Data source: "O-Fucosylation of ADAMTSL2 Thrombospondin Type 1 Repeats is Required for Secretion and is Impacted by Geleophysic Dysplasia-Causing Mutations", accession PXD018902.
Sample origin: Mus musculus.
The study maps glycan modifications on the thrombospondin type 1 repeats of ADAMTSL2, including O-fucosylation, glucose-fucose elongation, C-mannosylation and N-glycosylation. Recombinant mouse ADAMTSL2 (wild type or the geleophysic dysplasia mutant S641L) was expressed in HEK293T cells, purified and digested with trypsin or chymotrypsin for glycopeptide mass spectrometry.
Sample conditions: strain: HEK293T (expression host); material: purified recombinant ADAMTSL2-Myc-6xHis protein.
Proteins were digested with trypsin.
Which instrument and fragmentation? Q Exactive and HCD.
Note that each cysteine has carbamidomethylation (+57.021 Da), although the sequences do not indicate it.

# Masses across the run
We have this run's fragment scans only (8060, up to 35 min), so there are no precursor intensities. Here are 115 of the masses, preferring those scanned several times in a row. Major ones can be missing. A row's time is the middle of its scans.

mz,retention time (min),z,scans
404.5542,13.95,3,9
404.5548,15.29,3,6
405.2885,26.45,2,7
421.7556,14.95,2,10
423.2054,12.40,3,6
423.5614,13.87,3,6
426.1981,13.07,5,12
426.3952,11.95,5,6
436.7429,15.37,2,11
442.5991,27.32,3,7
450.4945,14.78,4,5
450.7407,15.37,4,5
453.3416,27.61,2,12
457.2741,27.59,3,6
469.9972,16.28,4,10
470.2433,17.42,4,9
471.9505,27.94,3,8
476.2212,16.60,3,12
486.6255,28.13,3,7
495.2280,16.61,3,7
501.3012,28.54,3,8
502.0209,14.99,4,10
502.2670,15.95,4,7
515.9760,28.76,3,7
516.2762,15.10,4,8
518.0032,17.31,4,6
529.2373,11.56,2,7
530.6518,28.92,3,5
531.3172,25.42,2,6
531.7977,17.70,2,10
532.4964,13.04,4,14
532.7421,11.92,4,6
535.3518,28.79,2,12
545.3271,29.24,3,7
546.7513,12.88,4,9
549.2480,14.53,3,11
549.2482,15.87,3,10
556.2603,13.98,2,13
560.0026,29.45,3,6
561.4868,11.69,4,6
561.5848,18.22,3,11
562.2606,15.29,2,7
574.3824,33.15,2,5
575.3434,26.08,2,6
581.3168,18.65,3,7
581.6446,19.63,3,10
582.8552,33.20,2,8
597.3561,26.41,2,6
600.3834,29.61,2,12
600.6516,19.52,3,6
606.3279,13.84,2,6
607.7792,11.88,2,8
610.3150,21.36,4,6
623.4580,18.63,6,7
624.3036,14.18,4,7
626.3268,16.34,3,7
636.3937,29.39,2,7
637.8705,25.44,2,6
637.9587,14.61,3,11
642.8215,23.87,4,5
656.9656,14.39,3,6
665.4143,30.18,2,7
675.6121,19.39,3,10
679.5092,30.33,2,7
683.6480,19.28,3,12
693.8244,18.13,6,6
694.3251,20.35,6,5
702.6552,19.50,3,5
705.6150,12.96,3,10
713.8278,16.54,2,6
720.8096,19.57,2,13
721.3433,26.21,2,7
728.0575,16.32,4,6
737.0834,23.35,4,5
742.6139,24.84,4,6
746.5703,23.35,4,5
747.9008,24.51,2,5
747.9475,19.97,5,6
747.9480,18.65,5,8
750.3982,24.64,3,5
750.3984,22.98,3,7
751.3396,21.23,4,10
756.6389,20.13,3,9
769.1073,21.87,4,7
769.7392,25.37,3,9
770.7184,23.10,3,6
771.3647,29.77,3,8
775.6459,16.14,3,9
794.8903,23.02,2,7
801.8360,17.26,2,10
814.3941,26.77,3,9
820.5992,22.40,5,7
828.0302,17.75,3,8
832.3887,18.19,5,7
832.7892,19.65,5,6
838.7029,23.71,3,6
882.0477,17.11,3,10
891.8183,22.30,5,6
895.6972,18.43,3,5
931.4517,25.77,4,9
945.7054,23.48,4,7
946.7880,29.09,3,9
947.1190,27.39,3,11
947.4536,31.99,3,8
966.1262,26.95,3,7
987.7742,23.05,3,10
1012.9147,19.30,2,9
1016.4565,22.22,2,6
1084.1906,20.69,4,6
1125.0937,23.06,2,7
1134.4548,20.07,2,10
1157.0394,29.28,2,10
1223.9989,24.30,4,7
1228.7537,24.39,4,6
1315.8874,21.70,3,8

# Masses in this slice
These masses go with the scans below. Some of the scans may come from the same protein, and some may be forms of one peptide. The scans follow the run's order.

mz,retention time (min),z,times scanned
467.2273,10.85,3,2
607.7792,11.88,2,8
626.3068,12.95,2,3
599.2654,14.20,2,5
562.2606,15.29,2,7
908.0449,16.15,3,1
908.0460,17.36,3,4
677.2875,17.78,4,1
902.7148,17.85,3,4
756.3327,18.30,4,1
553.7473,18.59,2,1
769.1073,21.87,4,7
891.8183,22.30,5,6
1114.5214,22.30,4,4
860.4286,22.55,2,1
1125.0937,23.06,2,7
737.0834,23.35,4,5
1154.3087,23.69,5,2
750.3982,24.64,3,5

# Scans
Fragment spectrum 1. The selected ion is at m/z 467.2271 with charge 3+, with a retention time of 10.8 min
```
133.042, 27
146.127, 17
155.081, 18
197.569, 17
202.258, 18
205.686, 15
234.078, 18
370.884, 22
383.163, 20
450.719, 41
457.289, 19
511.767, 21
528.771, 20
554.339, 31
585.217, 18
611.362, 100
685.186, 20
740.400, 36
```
Peptide: QASGGVCEGPPRGK (prob. 90%)
Source protein: ADAMTS-like protein 2 (Adamtsl2, Q7TSK7)
Peak assignments: 457.289 y4, 554.339 y5, 611.362 y6, 740.400 y7, 450.719 y8++, 528.771 y10++, 383.163 b5-H2O, 155.081 internal GP, 133.042 imm C(cam)

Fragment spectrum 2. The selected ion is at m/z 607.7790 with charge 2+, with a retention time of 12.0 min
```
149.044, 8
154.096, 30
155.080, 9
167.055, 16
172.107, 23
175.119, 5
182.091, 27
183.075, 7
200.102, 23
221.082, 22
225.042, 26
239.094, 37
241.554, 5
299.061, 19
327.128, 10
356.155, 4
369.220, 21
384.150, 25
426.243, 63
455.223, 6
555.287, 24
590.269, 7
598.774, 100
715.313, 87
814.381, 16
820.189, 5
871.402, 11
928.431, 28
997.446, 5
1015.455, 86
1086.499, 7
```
Relative to scan 1, this peptide measures about 185.12 Da lighter. Moved by the same mass: scan 1's y5 to 369.220 (y3 here), y6 to 426.243 (y4 here), y7 to 555.287 (y5 here).
Peptide: QASGGVCEGPPR (prob. 99%)
Source protein: ADAMTS-like protein 2 (Adamtsl2, Q7TSK7)
Peak assignments: 175.119 y1, 369.220 y3, 426.243 y4, 555.287 y5, 715.313 y6, 814.381 y7, 871.402 y8, 928.431 y9, 1015.455 y10, 1086.499 y11, 200.102 b2, 997.446 y10-H2O, 182.091 b2-H2O, 183.075 b2-NH3, 327.128 b4-NH3, 384.150 b5-NH3, 172.107 a2, 598.774 prec-H2O++, 155.080 internal GP

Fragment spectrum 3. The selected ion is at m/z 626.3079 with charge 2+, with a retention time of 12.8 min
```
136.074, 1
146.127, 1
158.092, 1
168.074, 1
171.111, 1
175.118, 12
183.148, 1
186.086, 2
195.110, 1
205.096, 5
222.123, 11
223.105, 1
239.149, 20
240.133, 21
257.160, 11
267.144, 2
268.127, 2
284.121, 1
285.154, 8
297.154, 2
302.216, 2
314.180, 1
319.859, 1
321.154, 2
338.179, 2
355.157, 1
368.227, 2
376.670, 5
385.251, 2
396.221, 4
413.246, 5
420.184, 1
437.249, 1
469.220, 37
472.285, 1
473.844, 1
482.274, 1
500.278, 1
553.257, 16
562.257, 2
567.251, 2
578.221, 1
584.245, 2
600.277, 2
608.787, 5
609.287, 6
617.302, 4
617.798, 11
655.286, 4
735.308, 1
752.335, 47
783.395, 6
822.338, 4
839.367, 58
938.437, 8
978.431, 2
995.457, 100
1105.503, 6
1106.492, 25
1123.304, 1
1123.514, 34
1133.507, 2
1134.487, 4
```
Peptide: KQGVSPADMYR (prob. 99%)
Source protein: ADAMTS-like protein 2 (Adamtsl2, Q7TSK7)
Peak assignments: 175.118 y1, 338.179 y2, 469.220 y3, 584.245 y4, 655.286 y5, 752.335 y6, 376.670 y6++, 839.367 y7, 420.184 y7++, 938.437 y8, 995.457 y9, 1123.514 y10, 562.257 y10++, 257.160 b2, 314.180 b3, 413.246 b4, 500.278 b5, 783.395 b8, 158.092 y1-NH3, 321.154 y2-NH3, 735.308 y6-NH3, 822.338 y7-NH3, 978.431 y9-NH3, 1105.503 y10-H2O, 1106.492 y10-NH3, 553.257 y10-H2O++, 239.149 b2-H2O, 240.133 b2-NH3, 297.154 b3-NH3, 396.221 b4-NH3, 482.274 b5-H2O, 385.251 a4, 472.285 a5, 617.302 prec-H2O++, 617.798 prec-NH3++, 186.086 internal QG, 284.121 internal PAD, 285.154 internal QGV, 578.221 internal PADMY, 136.074 imm Y

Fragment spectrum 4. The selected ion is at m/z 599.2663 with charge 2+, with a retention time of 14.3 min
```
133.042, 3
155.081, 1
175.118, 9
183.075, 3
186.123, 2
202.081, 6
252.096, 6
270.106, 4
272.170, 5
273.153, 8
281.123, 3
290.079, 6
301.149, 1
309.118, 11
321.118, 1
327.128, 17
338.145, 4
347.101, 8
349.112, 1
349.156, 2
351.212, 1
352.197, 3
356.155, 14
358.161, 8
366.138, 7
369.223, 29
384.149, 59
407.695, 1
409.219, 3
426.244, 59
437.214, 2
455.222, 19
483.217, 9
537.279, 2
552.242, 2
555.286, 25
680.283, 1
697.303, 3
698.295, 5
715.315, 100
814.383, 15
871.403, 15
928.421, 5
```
Compared with scan 2, this peptide measures about 17.03 Da lighter. Shared peaks include scan 2's y1, y3, y4, y5, y6, y7, y8 and y9. Shifted by that mass: that scan's b2 to 183.075.
Peptide: (pyro)-QASGGVCEGPPR (prob. 99%)
Source protein: ADAMTS-like protein 2 (Adamtsl2, Q7TSK7)
Peak assignments: 175.118 y1, 272.170 y2, 369.223 y3, 426.244 y4, 555.286 y5, 715.315 y6, 358.161 y6++, 814.383 y7, 407.695 y7++, 871.403 y8, 928.421 y9, 183.075 b2, 270.106 b3, 327.128 b4, 384.149 b5, 483.217 b6, 351.212 y3-H2O, 352.197 y3-NH3, 409.219 y4-NH3, 537.279 y5-H2O, 697.303 y6-H2O, 698.295 y6-NH3, 349.156 y6-H2O++, 252.096 b3-H2O, 309.118 b4-H2O, 366.138 b5-H2O, 155.081 a2, 356.155 a5, 455.222 a6, 202.081 internal SGG, 290.079 internal CE, 301.149 internal SGGV, 347.101 internal CEG, 133.042 imm C(cam)

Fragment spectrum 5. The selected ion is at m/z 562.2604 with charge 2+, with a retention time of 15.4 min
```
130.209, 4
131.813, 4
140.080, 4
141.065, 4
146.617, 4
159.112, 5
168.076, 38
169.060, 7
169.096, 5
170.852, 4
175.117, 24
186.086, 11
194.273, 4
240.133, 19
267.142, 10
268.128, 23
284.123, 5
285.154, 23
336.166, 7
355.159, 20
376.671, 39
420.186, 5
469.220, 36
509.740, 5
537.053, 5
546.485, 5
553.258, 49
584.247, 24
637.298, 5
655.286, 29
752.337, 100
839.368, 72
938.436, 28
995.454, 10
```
Relative to scan 3, this peptide measures about 128.10 Da lighter. Recurring here: that scan's y4, y5, y6, y6++, y7, y7++, y8 and y9. Shifted by that mass: scan 3's b3 to 186.086 (b2 here), b4 to 285.154 (b3 here).
Peptide: QGVSPADMYR (prob. 99%)
Source protein: ADAMTS-like protein 2 (Adamtsl2, Q7TSK7)
Peak assignments: 175.117 y1, 469.220 y3, 584.247 y4, 655.286 y5, 752.337 y6, 376.671 y6++, 839.368 y7, 420.186 y7++, 938.436 y8, 995.454 y9, 186.086 b2, 285.154 b3, 168.076 b2-H2O, 169.060 b2-NH3, 267.142 b3-H2O, 268.128 b3-NH3, 355.159 b4-NH3, 553.258 prec-H2O++, 169.096 internal PA, 284.123 internal PAD

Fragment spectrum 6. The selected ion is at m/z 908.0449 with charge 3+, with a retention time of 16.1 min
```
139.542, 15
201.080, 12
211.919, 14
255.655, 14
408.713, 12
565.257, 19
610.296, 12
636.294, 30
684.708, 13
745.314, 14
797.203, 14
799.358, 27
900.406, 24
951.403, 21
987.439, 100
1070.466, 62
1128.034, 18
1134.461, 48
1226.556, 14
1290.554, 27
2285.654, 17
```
Peptide: LSSHEPCSATCTTGVM(ox)STYAMCVR (prob. 90%)
Source protein: ADAMTS-like protein 2 (Adamtsl2, Q7TSK7)
Peak assignments: 565.257 y4, 636.294 y5, 799.358 y6, 900.406 y7, 987.439 y8, 1134.461 y9, 1290.554 y11, 1070.466 b10, 745.314 b14++, 1226.556 y11-CH4SO, 951.403 b9-H2O

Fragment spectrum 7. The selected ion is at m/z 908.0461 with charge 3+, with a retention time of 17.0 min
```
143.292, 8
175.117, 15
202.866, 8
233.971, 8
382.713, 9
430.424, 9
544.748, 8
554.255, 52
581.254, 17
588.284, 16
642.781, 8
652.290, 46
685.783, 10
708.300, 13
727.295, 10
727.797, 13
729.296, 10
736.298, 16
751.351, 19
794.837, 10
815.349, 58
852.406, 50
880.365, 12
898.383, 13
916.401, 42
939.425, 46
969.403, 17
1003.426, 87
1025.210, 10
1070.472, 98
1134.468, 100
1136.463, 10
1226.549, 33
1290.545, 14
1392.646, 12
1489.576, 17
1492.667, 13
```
Same precursor as scan 6. A modification may sit on another residue here, which would move the fragments between the two sites. Recurring here: that scan's b10, y9 and y11.
Peptide: LSSHEPCSATCTTGVMSTYAM(ox)CVR (prob. 99%)
Source protein: ADAMTS-like protein 2 (Adamtsl2, Q7TSK7)
Peak assignments: 175.117 y1, 581.254 y4, 652.290 y5, 815.349 y6, 916.401 y7, 1003.426 y8, 1134.468 y9, 1290.545 y11, 1492.667 y13, 554.255 b5, 898.383 b8, 969.403 b9, 1070.472 b10, 1489.576 b14, 794.837 b15++, 751.351 y6-CH4SO, 852.406 y7-CH4SO, 939.425 y8-CH4SO, 880.365 b8-H2O, 736.298 b14-H2O++

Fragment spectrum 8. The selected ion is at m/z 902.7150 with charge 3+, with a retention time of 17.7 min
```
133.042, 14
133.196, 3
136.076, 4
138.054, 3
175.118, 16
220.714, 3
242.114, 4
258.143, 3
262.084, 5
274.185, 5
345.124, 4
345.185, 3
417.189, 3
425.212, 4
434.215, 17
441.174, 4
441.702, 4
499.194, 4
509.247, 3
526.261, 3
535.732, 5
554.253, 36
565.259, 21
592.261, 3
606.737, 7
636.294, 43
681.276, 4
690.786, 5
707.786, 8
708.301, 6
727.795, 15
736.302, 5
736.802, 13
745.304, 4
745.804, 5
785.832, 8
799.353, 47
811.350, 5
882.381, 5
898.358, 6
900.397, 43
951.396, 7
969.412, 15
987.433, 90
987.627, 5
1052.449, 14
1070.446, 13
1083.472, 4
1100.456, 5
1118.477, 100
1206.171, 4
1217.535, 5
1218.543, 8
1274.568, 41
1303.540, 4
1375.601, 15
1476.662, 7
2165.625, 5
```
Relative to scan 6, the neutral mass is about 15.99 Da lighter. The peaks in common include scan 6's b10, b14++, y4, y5, y6, y7 and y8. Shifted by that mass: that scan's y9 to 1118.477, y11 to 1274.568.
Peptide: LSSHEPCSATCTTGVMSTYAMCVR (prob. 99%)
Source protein: ADAMTS-like protein 2 (Adamtsl2, Q7TSK7)
Peak assignments: 175.118 y1, 274.185 y2, 434.215 y3, 565.259 y4, 636.294 y5, 799.353 y6, 900.397 y7, 987.433 y8, 1118.477 y9, 1217.535 y10, 1274.568 y11, 1375.601 y12, 1476.662 y13, 425.212 b4, 554.253 b5, 811.350 b7, 898.358 b8, 969.412 b9, 1070.446 b10, 535.732 b10++, 745.304 b14++, 417.189 y3-NH3, 882.381 y7-H2O, 441.702 y7-H2O++, 1100.456 y9-H2O, 951.396 b9-H2O, 1052.449 b10-H2O, 606.737 b11-H2O++, 707.786 b13-H2O++, 736.302 b14-H2O++, 785.832 b15-H2O++, 526.261 a5, 258.143 internal TGV, 262.084 internal TC, 133.042 imm C(cam), 136.076 imm Y, 745.804 b14++ iso1

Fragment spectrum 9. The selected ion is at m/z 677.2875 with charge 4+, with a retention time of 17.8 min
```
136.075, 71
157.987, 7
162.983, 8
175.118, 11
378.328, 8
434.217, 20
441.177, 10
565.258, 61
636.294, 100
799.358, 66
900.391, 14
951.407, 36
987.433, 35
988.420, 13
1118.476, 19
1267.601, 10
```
The same neutral mass as scan 8, at another charge and at about the same time. The peaks in common include scan 8's y1, y3, y4, y5, y6, y8 and y9.
Peptide: LSSHEPCSATCTTGVMSTYAMCVR (prob. 90%)
Source protein: ADAMTS-like protein 2 (Adamtsl2, Q7TSK7)
Peak assignments: 175.118 y1, 434.217 y3, 565.258 y4, 636.294 y5, 799.358 y6, 987.433 y8, 1118.476 y9, 136.075 imm Y

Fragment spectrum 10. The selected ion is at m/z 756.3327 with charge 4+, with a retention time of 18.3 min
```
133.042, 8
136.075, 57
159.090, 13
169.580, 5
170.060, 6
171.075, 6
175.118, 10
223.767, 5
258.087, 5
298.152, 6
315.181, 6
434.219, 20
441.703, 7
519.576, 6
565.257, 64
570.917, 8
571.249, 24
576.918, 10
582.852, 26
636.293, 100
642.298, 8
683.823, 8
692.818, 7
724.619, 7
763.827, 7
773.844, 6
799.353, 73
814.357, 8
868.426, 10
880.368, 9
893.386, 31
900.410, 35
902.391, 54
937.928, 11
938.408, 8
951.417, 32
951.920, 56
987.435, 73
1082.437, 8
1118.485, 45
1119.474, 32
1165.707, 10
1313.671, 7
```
Peptide: WKLSSHEPCSATCTTGVMSTYAMCVR with an M+2 precursor (prob. 99%)
Source protein: ADAMTS-like protein 2 (Adamtsl2, Q7TSK7)
Peak assignments: 175.118 y1, 434.219 y3, 565.257 y4, 636.293 y5, 799.353 y6, 900.410 y7, 987.435 y8, 1118.485 y9, 315.181 b2, 868.426 b7, 642.298 b11++, 692.818 b12++, 902.391 b16++, 951.920 b17++, 441.703 y7-H2O++, 298.152 b2-NH3, 683.823 b12-H2O++, 763.827 b13-H2O++, 814.357 b14-H2O++, 893.386 b16-H2O++, 133.042 imm C(cam), 136.075 imm Y, 159.090 imm W

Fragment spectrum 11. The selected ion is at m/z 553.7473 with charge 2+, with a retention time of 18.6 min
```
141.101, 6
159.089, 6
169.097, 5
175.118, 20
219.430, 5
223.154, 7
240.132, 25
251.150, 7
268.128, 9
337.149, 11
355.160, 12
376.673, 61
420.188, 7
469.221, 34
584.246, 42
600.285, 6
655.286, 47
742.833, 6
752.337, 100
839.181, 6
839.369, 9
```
Relative to scan 5, this peptide measures about 17.03 Da lighter. Shared peaks include scan 5's y1, y3, y4, y5, y6, y6++, y7 and y7++. Shifted by that mass: scan 5's b3 to 268.128.
Peptide: (pyro)-QGVSPADMYR (prob. 99%)
Source protein: ADAMTS-like protein 2 (Adamtsl2, Q7TSK7)
Peak assignments: 175.118 y1, 469.221 y3, 584.246 y4, 655.286 y5, 752.337 y6, 376.673 y6++, 839.369 y7, 420.188 y7++, 268.128 b3, 355.160 b4, 337.149 b4-H2O, 240.132 a3, 141.101 internal PA-CO, 169.097 internal PA

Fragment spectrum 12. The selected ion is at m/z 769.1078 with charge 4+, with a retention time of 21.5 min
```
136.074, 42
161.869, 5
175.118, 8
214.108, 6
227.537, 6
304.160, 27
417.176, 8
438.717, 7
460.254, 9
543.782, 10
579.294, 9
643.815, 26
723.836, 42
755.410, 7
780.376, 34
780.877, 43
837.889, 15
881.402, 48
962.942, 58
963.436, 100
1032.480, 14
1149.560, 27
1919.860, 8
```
Peptide: KMLSPGFDSSVYSDLCEATEAVRPEER (prob. 90%)
Source protein: ADAMTS-like protein 2 (Adamtsl2, Q7TSK7)
Peak assignments: 175.118 y1, 304.160 y2, 543.782 y9++, 579.294 y10++, 643.815 y11++, 723.836 y12++, 780.376 y13++, 837.889 y14++, 881.402 y15++, 962.942 y16++, 460.254 b4, 438.717 b8++, 1149.560 b11, 1032.480 b10-H2O, 417.176 internal PGFD, 136.074 imm Y, 780.877 y13++ iso1, 963.436 y16++ iso1

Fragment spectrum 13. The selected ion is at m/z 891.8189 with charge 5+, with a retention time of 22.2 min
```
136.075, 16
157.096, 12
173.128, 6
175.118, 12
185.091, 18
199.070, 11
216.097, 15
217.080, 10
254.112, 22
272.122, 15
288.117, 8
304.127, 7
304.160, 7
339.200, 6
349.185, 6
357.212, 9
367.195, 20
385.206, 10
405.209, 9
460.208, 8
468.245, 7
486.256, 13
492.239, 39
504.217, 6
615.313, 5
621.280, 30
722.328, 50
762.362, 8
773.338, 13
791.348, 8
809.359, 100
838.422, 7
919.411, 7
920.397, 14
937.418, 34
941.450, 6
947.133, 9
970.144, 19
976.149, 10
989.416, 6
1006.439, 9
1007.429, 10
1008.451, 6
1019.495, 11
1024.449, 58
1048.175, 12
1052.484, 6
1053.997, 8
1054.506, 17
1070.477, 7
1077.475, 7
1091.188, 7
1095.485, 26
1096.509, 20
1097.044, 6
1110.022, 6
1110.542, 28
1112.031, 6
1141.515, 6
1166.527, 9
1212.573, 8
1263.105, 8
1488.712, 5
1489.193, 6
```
Peptide: SPSITFEYTLLQSPHMHHLPPVYYSFSEAASQSTESTER (prob. 99%)
Source protein: ADAMTS-like protein 2 (Adamtsl2, Q7TSK7)
Peak assignments: 175.118 y1, 304.160 y2, 405.209 y3, 492.239 y4, 621.280 y5, 722.328 y6, 809.359 y7, 937.418 y8, 1024.449 y9, 1095.485 y10, 1166.527 y11, 185.091 b2, 272.122 b3, 385.206 b4, 486.256 b5, 762.362 b7, 1053.997 b18++, 1110.542 b19++, 838.422 b22+++, 947.133 b24+++, 976.149 b25+++, 791.348 y7-H2O, 919.411 y8-H2O, 920.397 y8-NH3, 460.208 y8-H2O++, 1006.439 y9-H2O, 1007.429 y9-NH3, 504.217 y9-NH3++, 1077.475 y10-H2O, 254.112 b3-H2O, 367.195 b4-H2O, 468.245 b5-H2O, 615.313 b6-H2O, 157.096 a2, 357.212 a4, 199.070 internal SE-H2O, 216.097 internal QS, 217.080 internal SE, 288.117 internal SEA, 136.075 imm Y, 1054.506 b18++ iso1

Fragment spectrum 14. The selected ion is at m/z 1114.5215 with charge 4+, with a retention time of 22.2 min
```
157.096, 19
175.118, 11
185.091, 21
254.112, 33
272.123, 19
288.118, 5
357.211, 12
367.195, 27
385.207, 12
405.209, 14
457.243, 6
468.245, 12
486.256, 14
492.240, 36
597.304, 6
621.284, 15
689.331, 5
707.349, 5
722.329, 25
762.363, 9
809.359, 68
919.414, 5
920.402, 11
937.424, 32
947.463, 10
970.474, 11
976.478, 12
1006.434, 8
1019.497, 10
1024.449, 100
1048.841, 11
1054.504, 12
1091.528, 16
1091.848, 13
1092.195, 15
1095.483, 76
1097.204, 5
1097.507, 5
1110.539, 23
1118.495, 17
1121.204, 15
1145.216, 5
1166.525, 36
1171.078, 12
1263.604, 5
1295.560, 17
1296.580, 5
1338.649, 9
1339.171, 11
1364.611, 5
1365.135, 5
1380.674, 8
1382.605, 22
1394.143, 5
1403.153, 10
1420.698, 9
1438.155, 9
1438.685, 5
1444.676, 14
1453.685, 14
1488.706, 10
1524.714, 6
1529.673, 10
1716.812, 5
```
Same neutral mass as scan 13, at another charge and at about the same time. The peaks in common include scan 13's y4, y5, y6, y7, y8, y9, y10 and y11.
Peptide: SPSITFEYTLLQSPHMHHLPPVYYSFSEAASQSTESTER (prob. 99%)
Source protein: ADAMTS-like protein 2 (Adamtsl2, Q7TSK7)
Peak assignments: 175.118 y1, 405.209 y3, 492.240 y4, 621.284 y5, 722.329 y6, 809.359 y7, 937.424 y8, 1024.449 y9, 1095.483 y10, 1166.525 y11, 1295.560 y12, 1382.605 y13, 1529.673 y14, 1118.495 y20++, 185.091 b2, 272.123 b3, 385.207 b4, 486.256 b5, 762.363 b7, 1110.539 b19++, 1338.649 b23++, 1097.204 b28+++, 919.414 y8-H2O, 920.402 y8-NH3, 1006.434 y9-H2O, 254.112 b3-H2O, 367.195 b4-H2O, 468.245 b5-H2O, 976.478 b17-H2O++, 157.096 a2, 357.211 a4, 288.118 internal SEA, 457.243 internal PPVY

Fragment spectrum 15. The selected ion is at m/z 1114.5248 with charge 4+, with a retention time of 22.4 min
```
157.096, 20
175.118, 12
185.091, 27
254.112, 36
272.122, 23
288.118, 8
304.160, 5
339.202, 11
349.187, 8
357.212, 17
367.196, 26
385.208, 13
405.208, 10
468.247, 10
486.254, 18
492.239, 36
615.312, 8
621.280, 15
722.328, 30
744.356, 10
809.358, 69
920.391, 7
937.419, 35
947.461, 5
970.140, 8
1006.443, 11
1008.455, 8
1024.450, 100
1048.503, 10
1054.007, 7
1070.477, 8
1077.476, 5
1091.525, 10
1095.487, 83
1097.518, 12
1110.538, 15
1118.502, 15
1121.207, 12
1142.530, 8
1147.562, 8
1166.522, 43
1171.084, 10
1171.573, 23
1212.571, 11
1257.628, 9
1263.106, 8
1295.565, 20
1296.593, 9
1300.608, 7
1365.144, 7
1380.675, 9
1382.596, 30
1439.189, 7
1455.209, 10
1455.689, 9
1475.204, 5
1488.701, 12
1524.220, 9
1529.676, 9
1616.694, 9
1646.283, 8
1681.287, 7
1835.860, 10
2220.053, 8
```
The same neutral mass as scan 13, in a different charge state and at about the same time. Shared peaks include that scan's y4, y5, y6, y7, y8, y9, y10 and y11.
Peptide: SPSITFEYTLLQSPHMHHLPPVYYSFSEAASQSTESTER (prob. 99%)
Source protein: ADAMTS-like protein 2 (Adamtsl2, Q7TSK7)
Peak assignments: 175.118 y1, 304.160 y2, 405.208 y3, 492.239 y4, 621.280 y5, 722.328 y6, 809.358 y7, 937.419 y8, 1024.450 y9, 1095.487 y10, 1166.522 y11, 1295.565 y12, 1382.596 y13, 1529.676 y14, 1616.694 y15, 1118.502 y20++, 185.091 b2, 272.122 b3, 385.208 b4, 486.254 b5, 1054.007 b18++, 1110.538 b19++, 920.391 y8-NH3, 1006.443 y9-H2O, 1077.476 y10-H2O, 254.112 b3-H2O, 367.196 b4-H2O, 468.247 b5-H2O, 615.312 b6-H2O, 744.356 b7-H2O, 1008.455 b9-H2O, 157.096 a2, 357.212 a4, 288.118 internal SEA

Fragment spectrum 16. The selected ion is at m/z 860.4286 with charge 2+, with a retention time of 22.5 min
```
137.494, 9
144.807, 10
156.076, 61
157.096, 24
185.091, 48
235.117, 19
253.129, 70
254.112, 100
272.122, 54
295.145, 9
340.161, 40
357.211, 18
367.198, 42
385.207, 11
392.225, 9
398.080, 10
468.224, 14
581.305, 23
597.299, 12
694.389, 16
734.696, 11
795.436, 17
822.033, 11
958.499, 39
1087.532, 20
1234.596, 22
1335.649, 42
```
Relative to scan 14, the neutral mass is about 2735.21 Da lighter. The peaks in common include scan 14's b2, b3 and b4.
Peptide: SPSITFEYTLLQSPH (prob. 99%)
Source protein: ADAMTS-like protein 2 (Adamtsl2, Q7TSK7)
Peak assignments: 156.076 y1, 253.129 y2, 340.161 y3, 468.224 y4, 581.305 y5, 694.389 y6, 795.436 y7, 958.499 y8, 1087.532 y9, 1234.596 y10, 1335.649 y11, 185.091 b2, 272.122 b3, 385.207 b4, 235.117 y2-H2O, 254.112 b3-H2O, 367.198 b4-H2O, 157.096 a2, 357.211 a4

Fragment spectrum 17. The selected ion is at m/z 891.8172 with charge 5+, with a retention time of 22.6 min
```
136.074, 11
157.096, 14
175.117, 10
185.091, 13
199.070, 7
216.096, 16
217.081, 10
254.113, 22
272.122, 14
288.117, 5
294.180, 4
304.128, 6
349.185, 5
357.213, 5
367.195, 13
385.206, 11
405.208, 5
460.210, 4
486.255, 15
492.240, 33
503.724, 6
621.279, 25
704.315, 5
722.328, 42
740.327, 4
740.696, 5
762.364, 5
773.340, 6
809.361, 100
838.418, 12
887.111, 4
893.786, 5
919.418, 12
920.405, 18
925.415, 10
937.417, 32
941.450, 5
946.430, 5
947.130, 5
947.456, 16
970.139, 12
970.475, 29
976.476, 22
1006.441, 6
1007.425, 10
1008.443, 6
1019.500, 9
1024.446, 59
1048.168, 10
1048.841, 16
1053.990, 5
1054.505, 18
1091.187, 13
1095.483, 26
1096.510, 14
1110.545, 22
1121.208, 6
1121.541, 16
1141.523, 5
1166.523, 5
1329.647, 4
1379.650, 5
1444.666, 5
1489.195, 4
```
The same neutral mass as scan 14, at another charge and at about the same time. Shared peaks include scan 14's y4, y5, y6, y7, y8, y9, y10 and y11.
Peptide: SPSITFEYTLLQSPHMHHLPPVYYSFSEAASQSTESTER (prob. 99%)
Source protein: ADAMTS-like protein 2 (Adamtsl2, Q7TSK7)
Peak assignments: 175.117 y1, 405.208 y3, 492.240 y4, 621.279 y5, 722.328 y6, 809.361 y7, 937.417 y8, 1024.446 y9, 1095.483 y10, 1166.523 y11, 185.091 b2, 272.122 b3, 385.206 b4, 486.255 b5, 762.364 b7, 925.415 b8, 1053.990 b18++, 1110.545 b19++, 740.696 b19+++, 838.418 b22+++, 947.130 b24+++, 704.315 y6-H2O, 919.418 y8-H2O, 920.405 y8-NH3, 460.210 y8-H2O++, 1006.441 y9-H2O, 1007.425 y9-NH3, 503.724 y9-H2O++, 254.113 b3-H2O, 367.195 b4-H2O, 1121.541 b10-H2O, 976.476 b17-H2O++, 1329.647 b23-H2O++, 157.096 a2, 357.213 a4, 199.070 internal SE-H2O, 216.096 internal QS, 217.081 internal SE, 288.117 internal SEA, 294.180 internal PPV, 136.074 imm Y, 947.456 b24+++ iso1

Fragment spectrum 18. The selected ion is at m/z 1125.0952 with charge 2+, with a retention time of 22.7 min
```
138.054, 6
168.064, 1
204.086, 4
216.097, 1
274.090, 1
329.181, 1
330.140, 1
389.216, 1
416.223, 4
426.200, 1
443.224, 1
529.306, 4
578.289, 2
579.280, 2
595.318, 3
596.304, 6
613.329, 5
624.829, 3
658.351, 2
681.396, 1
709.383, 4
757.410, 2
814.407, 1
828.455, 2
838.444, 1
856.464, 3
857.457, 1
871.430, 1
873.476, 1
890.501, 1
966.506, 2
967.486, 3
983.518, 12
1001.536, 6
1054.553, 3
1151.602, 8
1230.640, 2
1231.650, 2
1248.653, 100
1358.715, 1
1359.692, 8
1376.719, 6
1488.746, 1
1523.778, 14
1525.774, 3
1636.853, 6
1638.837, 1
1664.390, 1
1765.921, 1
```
Peptide: LGLNSQLFQPPAPEVELGPSR (prob. 99%)
Source protein: ADAMTS-like protein 2 (Adamtsl2, Q7TSK7)
Peak assignments: 416.223 y4, 529.306 y5, 658.351 y6, 757.410 y7, 983.518 y9, 1054.553 y10, 1151.602 y11, 1248.653 y12, 624.829 y12++, 1376.719 y13, 1523.778 y14, 1636.853 y15, 613.329 b6, 873.476 b8, 1001.536 b9, 1230.640 y12-H2O, 1358.715 y13-H2O, 1359.692 y13-NH3, 595.318 b6-H2O, 596.304 b6-NH3, 709.383 b7-NH3, 216.097 internal SQ, 329.181 internal SQL, 330.140 internal NSQ, 389.216 internal QLF, 443.224 internal LNSQ, 1231.650 y12-H2O iso1

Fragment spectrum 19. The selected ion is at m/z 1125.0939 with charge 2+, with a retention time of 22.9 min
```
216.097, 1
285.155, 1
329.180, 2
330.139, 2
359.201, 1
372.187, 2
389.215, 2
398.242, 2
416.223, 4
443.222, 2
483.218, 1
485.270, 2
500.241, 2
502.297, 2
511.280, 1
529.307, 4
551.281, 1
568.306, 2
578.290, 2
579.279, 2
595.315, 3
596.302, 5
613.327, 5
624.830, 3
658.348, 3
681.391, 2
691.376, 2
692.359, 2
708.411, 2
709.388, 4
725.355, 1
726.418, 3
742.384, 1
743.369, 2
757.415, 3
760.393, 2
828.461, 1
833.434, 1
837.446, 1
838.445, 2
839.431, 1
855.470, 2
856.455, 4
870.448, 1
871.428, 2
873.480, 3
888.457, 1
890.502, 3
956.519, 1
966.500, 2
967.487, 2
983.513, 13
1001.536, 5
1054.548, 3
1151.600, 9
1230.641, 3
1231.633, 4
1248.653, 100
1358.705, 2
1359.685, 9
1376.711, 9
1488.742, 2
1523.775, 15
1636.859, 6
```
Same precursor as scan 18 and at about the same time. Shared peaks include scan 18's y9, y10, y11, y12, y12++, y13, y14 and y15.
Peptide: LGLNSQLFQPPAPEVELGPSR (prob. 99%)
Source protein: ADAMTS-like protein 2 (Adamtsl2, Q7TSK7)
Peak assignments: 359.201 y3, 416.223 y4, 529.307 y5, 658.348 y6, 757.415 y7, 983.513 y9, 1054.548 y10, 1151.600 y11, 1248.653 y12, 624.830 y12++, 1376.711 y13, 1523.775 y14, 1636.859 y15, 398.242 b4, 485.270 b5, 613.327 b6, 873.480 b8, 1001.536 b9, 1230.641 y12-H2O, 1231.633 y12-NH3, 1358.705 y13-H2O, 1359.685 y13-NH3, 595.315 b6-H2O, 596.302 b6-NH3, 709.388 b7-NH3, 855.470 b8-H2O, 856.455 b8-NH3, 216.097 internal SQ, 285.155 internal GLN, 329.180 internal SQL, 330.139 internal NSQ, 372.187 internal GLNS, 389.215 internal QLF, 443.222 internal LNSQ

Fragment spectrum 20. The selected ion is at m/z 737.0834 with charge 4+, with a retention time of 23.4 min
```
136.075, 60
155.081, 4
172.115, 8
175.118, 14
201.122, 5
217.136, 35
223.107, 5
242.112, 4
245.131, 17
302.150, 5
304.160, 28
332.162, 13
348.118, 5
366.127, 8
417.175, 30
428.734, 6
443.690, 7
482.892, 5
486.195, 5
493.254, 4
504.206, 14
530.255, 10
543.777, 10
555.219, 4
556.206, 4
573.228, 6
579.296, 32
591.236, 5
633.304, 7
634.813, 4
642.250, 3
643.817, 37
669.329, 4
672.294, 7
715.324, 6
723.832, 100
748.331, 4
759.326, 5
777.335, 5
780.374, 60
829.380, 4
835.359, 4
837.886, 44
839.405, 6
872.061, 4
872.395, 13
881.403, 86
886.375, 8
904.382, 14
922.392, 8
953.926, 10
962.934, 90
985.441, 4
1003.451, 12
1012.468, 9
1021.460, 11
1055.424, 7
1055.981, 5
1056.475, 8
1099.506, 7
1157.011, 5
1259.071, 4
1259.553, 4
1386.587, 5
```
Relative to scan 12, this peptide measures about 128.10 Da lighter. The peaks in common include that scan's y9++, y10++, y11++, y12++, y13++, y14++, y15++ and y16++. Shifted by that mass: scan 12's b4 to 332.162 (b3 here), b11 to 1021.460 (b10 here).
Peptide: MLSPGFDSSVYSDLCEATEAVRPEER (prob. 99%)
Source protein: ADAMTS-like protein 2 (Adamtsl2, Q7TSK7)
Peak assignments: 175.118 y1, 304.160 y2, 530.255 y4, 428.734 y7++, 493.254 y8++, 543.777 y9++, 579.296 y10++, 643.817 y11++, 723.832 y12++, 482.892 y12+++, 780.374 y13++, 837.886 y14++, 881.403 y15++, 962.934 y16++, 1012.468 y17++, 1055.981 y18++, 1099.506 y19++, 1157.011 y20++, 872.061 y23+++, 245.131 b2, 332.162 b3, 633.304 b6, 748.331 b7, 835.359 b8, 922.392 b9, 1021.460 b10, 1386.587 b13, 669.329 y5-NH3, 634.813 y11-H2O++, 715.324 y12-NH3++, 829.380 y14-NH3++, 872.395 y15-H2O++, 953.926 y16-H2O++, 904.382 b9-H2O, 1003.451 b10-H2O, 217.136 a2, 155.081 internal PG, 201.122 internal LS, 242.112 internal SPG, 302.150 internal PGF, 348.118 internal YSD-H2O, 366.127 internal YSD, 417.175 internal PGFD, 504.206 internal PGFDS, 591.236 internal PGFDSS, 136.075 imm Y, 1056.475 y18++ iso1

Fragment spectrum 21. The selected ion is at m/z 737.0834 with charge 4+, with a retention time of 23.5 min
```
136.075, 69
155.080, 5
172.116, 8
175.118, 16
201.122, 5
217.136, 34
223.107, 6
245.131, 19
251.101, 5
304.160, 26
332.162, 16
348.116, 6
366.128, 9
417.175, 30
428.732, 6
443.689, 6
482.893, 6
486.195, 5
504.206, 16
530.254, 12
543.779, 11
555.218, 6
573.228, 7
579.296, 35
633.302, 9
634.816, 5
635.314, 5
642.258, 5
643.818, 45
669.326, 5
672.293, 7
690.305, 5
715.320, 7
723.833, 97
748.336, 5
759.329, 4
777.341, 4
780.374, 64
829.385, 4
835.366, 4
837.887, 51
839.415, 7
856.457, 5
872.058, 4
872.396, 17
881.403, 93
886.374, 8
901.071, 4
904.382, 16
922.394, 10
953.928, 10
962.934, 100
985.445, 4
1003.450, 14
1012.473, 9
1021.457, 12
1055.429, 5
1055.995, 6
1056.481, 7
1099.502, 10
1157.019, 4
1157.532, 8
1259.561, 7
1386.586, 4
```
The same precursor as scan 20 and at about the same time. The peaks in common include that scan's y13++, y14++, y15++, y16++, y17++, y19++, y20++ and y23+++.
Peptide: MLSPGFDSSVYSDLCEATEAVRPEER (prob. 99%)
Source protein: ADAMTS-like protein 2 (Adamtsl2, Q7TSK7)
Peak assignments: 175.118 y1, 304.160 y2, 530.254 y4, 856.457 y7, 428.732 y7++, 543.779 y9++, 579.296 y10++, 643.818 y11++, 723.833 y12++, 482.893 y12+++, 780.374 y13++, 837.887 y14++, 881.403 y15++, 962.934 y16++, 1012.473 y17++, 1099.502 y19++, 1157.019 y20++, 872.058 y23+++, 901.071 y24+++, 245.131 b2, 332.162 b3, 633.302 b6, 748.336 b7, 835.366 b8, 922.394 b9, 1021.457 b10, 1386.586 b13, 669.326 y5-NH3, 634.816 y11-H2O++, 715.320 y12-NH3++, 872.396 y15-H2O++, 953.928 y16-H2O++, 904.382 b9-H2O, 1003.450 b10-H2O, 217.136 a2, 155.080 internal PG, 201.122 internal LS, 223.107 internal YS-CO, 251.101 internal YS, 348.116 internal YSD-H2O, 366.128 internal YSD, 417.175 internal PGFD, 504.206 internal PGFDS, 136.075 imm Y, 635.314 y11-H2O++ iso1

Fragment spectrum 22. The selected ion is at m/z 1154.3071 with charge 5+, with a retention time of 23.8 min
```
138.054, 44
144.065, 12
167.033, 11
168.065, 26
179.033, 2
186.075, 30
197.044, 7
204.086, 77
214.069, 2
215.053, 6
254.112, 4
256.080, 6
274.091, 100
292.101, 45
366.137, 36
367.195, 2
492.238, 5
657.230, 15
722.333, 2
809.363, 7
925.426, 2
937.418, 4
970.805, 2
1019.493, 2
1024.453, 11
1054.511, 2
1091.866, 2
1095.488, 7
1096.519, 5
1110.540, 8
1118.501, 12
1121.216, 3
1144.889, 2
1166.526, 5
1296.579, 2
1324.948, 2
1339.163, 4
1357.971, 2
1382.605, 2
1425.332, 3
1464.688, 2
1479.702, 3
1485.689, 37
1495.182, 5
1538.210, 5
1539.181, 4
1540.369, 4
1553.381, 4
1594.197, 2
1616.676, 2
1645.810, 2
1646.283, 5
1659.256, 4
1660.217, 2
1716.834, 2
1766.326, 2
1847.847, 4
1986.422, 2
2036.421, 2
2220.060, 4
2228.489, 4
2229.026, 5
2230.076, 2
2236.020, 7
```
Peptide: unknown

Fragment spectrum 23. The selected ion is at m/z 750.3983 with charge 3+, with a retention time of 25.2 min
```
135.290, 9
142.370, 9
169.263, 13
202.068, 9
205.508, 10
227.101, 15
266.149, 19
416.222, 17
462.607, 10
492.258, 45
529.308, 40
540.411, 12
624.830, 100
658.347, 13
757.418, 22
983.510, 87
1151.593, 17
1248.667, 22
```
The same neutral mass as scan 19, in a different charge state, but 2 min later. The peaks in common include that scan's y4, y5, y6, y7, y9, y11, y12 and y12++.
Peptide: LGLNSQLFQPPAPEVELGPSR (prob. 90%)
Source protein: ADAMTS-like protein 2 (Adamtsl2, Q7TSK7)
Peak assignments: 416.222 y4, 529.308 y5, 658.347 y6, 757.418 y7, 983.510 y9, 492.258 y9++, 1151.593 y11, 1248.667 y12, 624.830 y12++, 227.101 internal PE, 266.149 internal PPA

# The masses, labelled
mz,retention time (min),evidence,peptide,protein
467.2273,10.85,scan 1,QASGGVCEGPPRGK,Adamtsl2
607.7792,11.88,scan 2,QASGGVCEGPPR,Adamtsl2
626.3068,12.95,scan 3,KQGVSPADMYR,Adamtsl2
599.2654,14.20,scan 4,(pyro)-QASGGVCEGPPR,Adamtsl2
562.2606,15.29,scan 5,QGVSPADMYR,Adamtsl2
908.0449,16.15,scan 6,LSSHEPCSATCTTGVM(ox)STYAMCVR,Adamtsl2
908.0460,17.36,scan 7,LSSHEPCSATCTTGVMSTYAM(ox)CVR,Adamtsl2
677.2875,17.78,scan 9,LSSHEPCSATCTTGVMSTYAMCVR,Adamtsl2
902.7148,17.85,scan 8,LSSHEPCSATCTTGVMSTYAMCVR,Adamtsl2
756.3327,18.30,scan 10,WKLSSHEPCSATCTTGVMSTYAMCVR with an M+2 precursor,Adamtsl2
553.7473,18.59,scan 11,(pyro)-QGVSPADMYR,Adamtsl2
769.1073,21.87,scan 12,KMLSPGFDSSVYSDLCEATEAVRPEER,Adamtsl2
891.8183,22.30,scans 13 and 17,SPSITFEYTLLQSPHMHHLPPVYYSFSEAASQSTESTER,Adamtsl2
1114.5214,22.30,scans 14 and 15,SPSITFEYTLLQSPHMHHLPPVYYSFSEAASQSTESTER,Adamtsl2
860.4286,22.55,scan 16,SPSITFEYTLLQSPH,Adamtsl2
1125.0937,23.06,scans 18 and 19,LGLNSQLFQPPAPEVELGPSR,Adamtsl2
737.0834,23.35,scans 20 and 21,MLSPGFDSSVYSDLCEATEAVRPEER,Adamtsl2
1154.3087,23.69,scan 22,no label,-
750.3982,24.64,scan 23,LGLNSQLFQPPAPEVELGPSR,Adamtsl2

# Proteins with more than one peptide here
- Scans 1, 2, 3, 4, 5, 6, 7, 8, 9, 10, 11, 12, 13, 14, 15, 16, 17, 18, 19, 20, 21 and 23: 11 peptides of ADAMTS-like protein 2 (Adamtsl2, Q7TSK7). These scans cover residues 321-359, 386-406, 416-429, 563-599 and 657-683 of its 957 residues.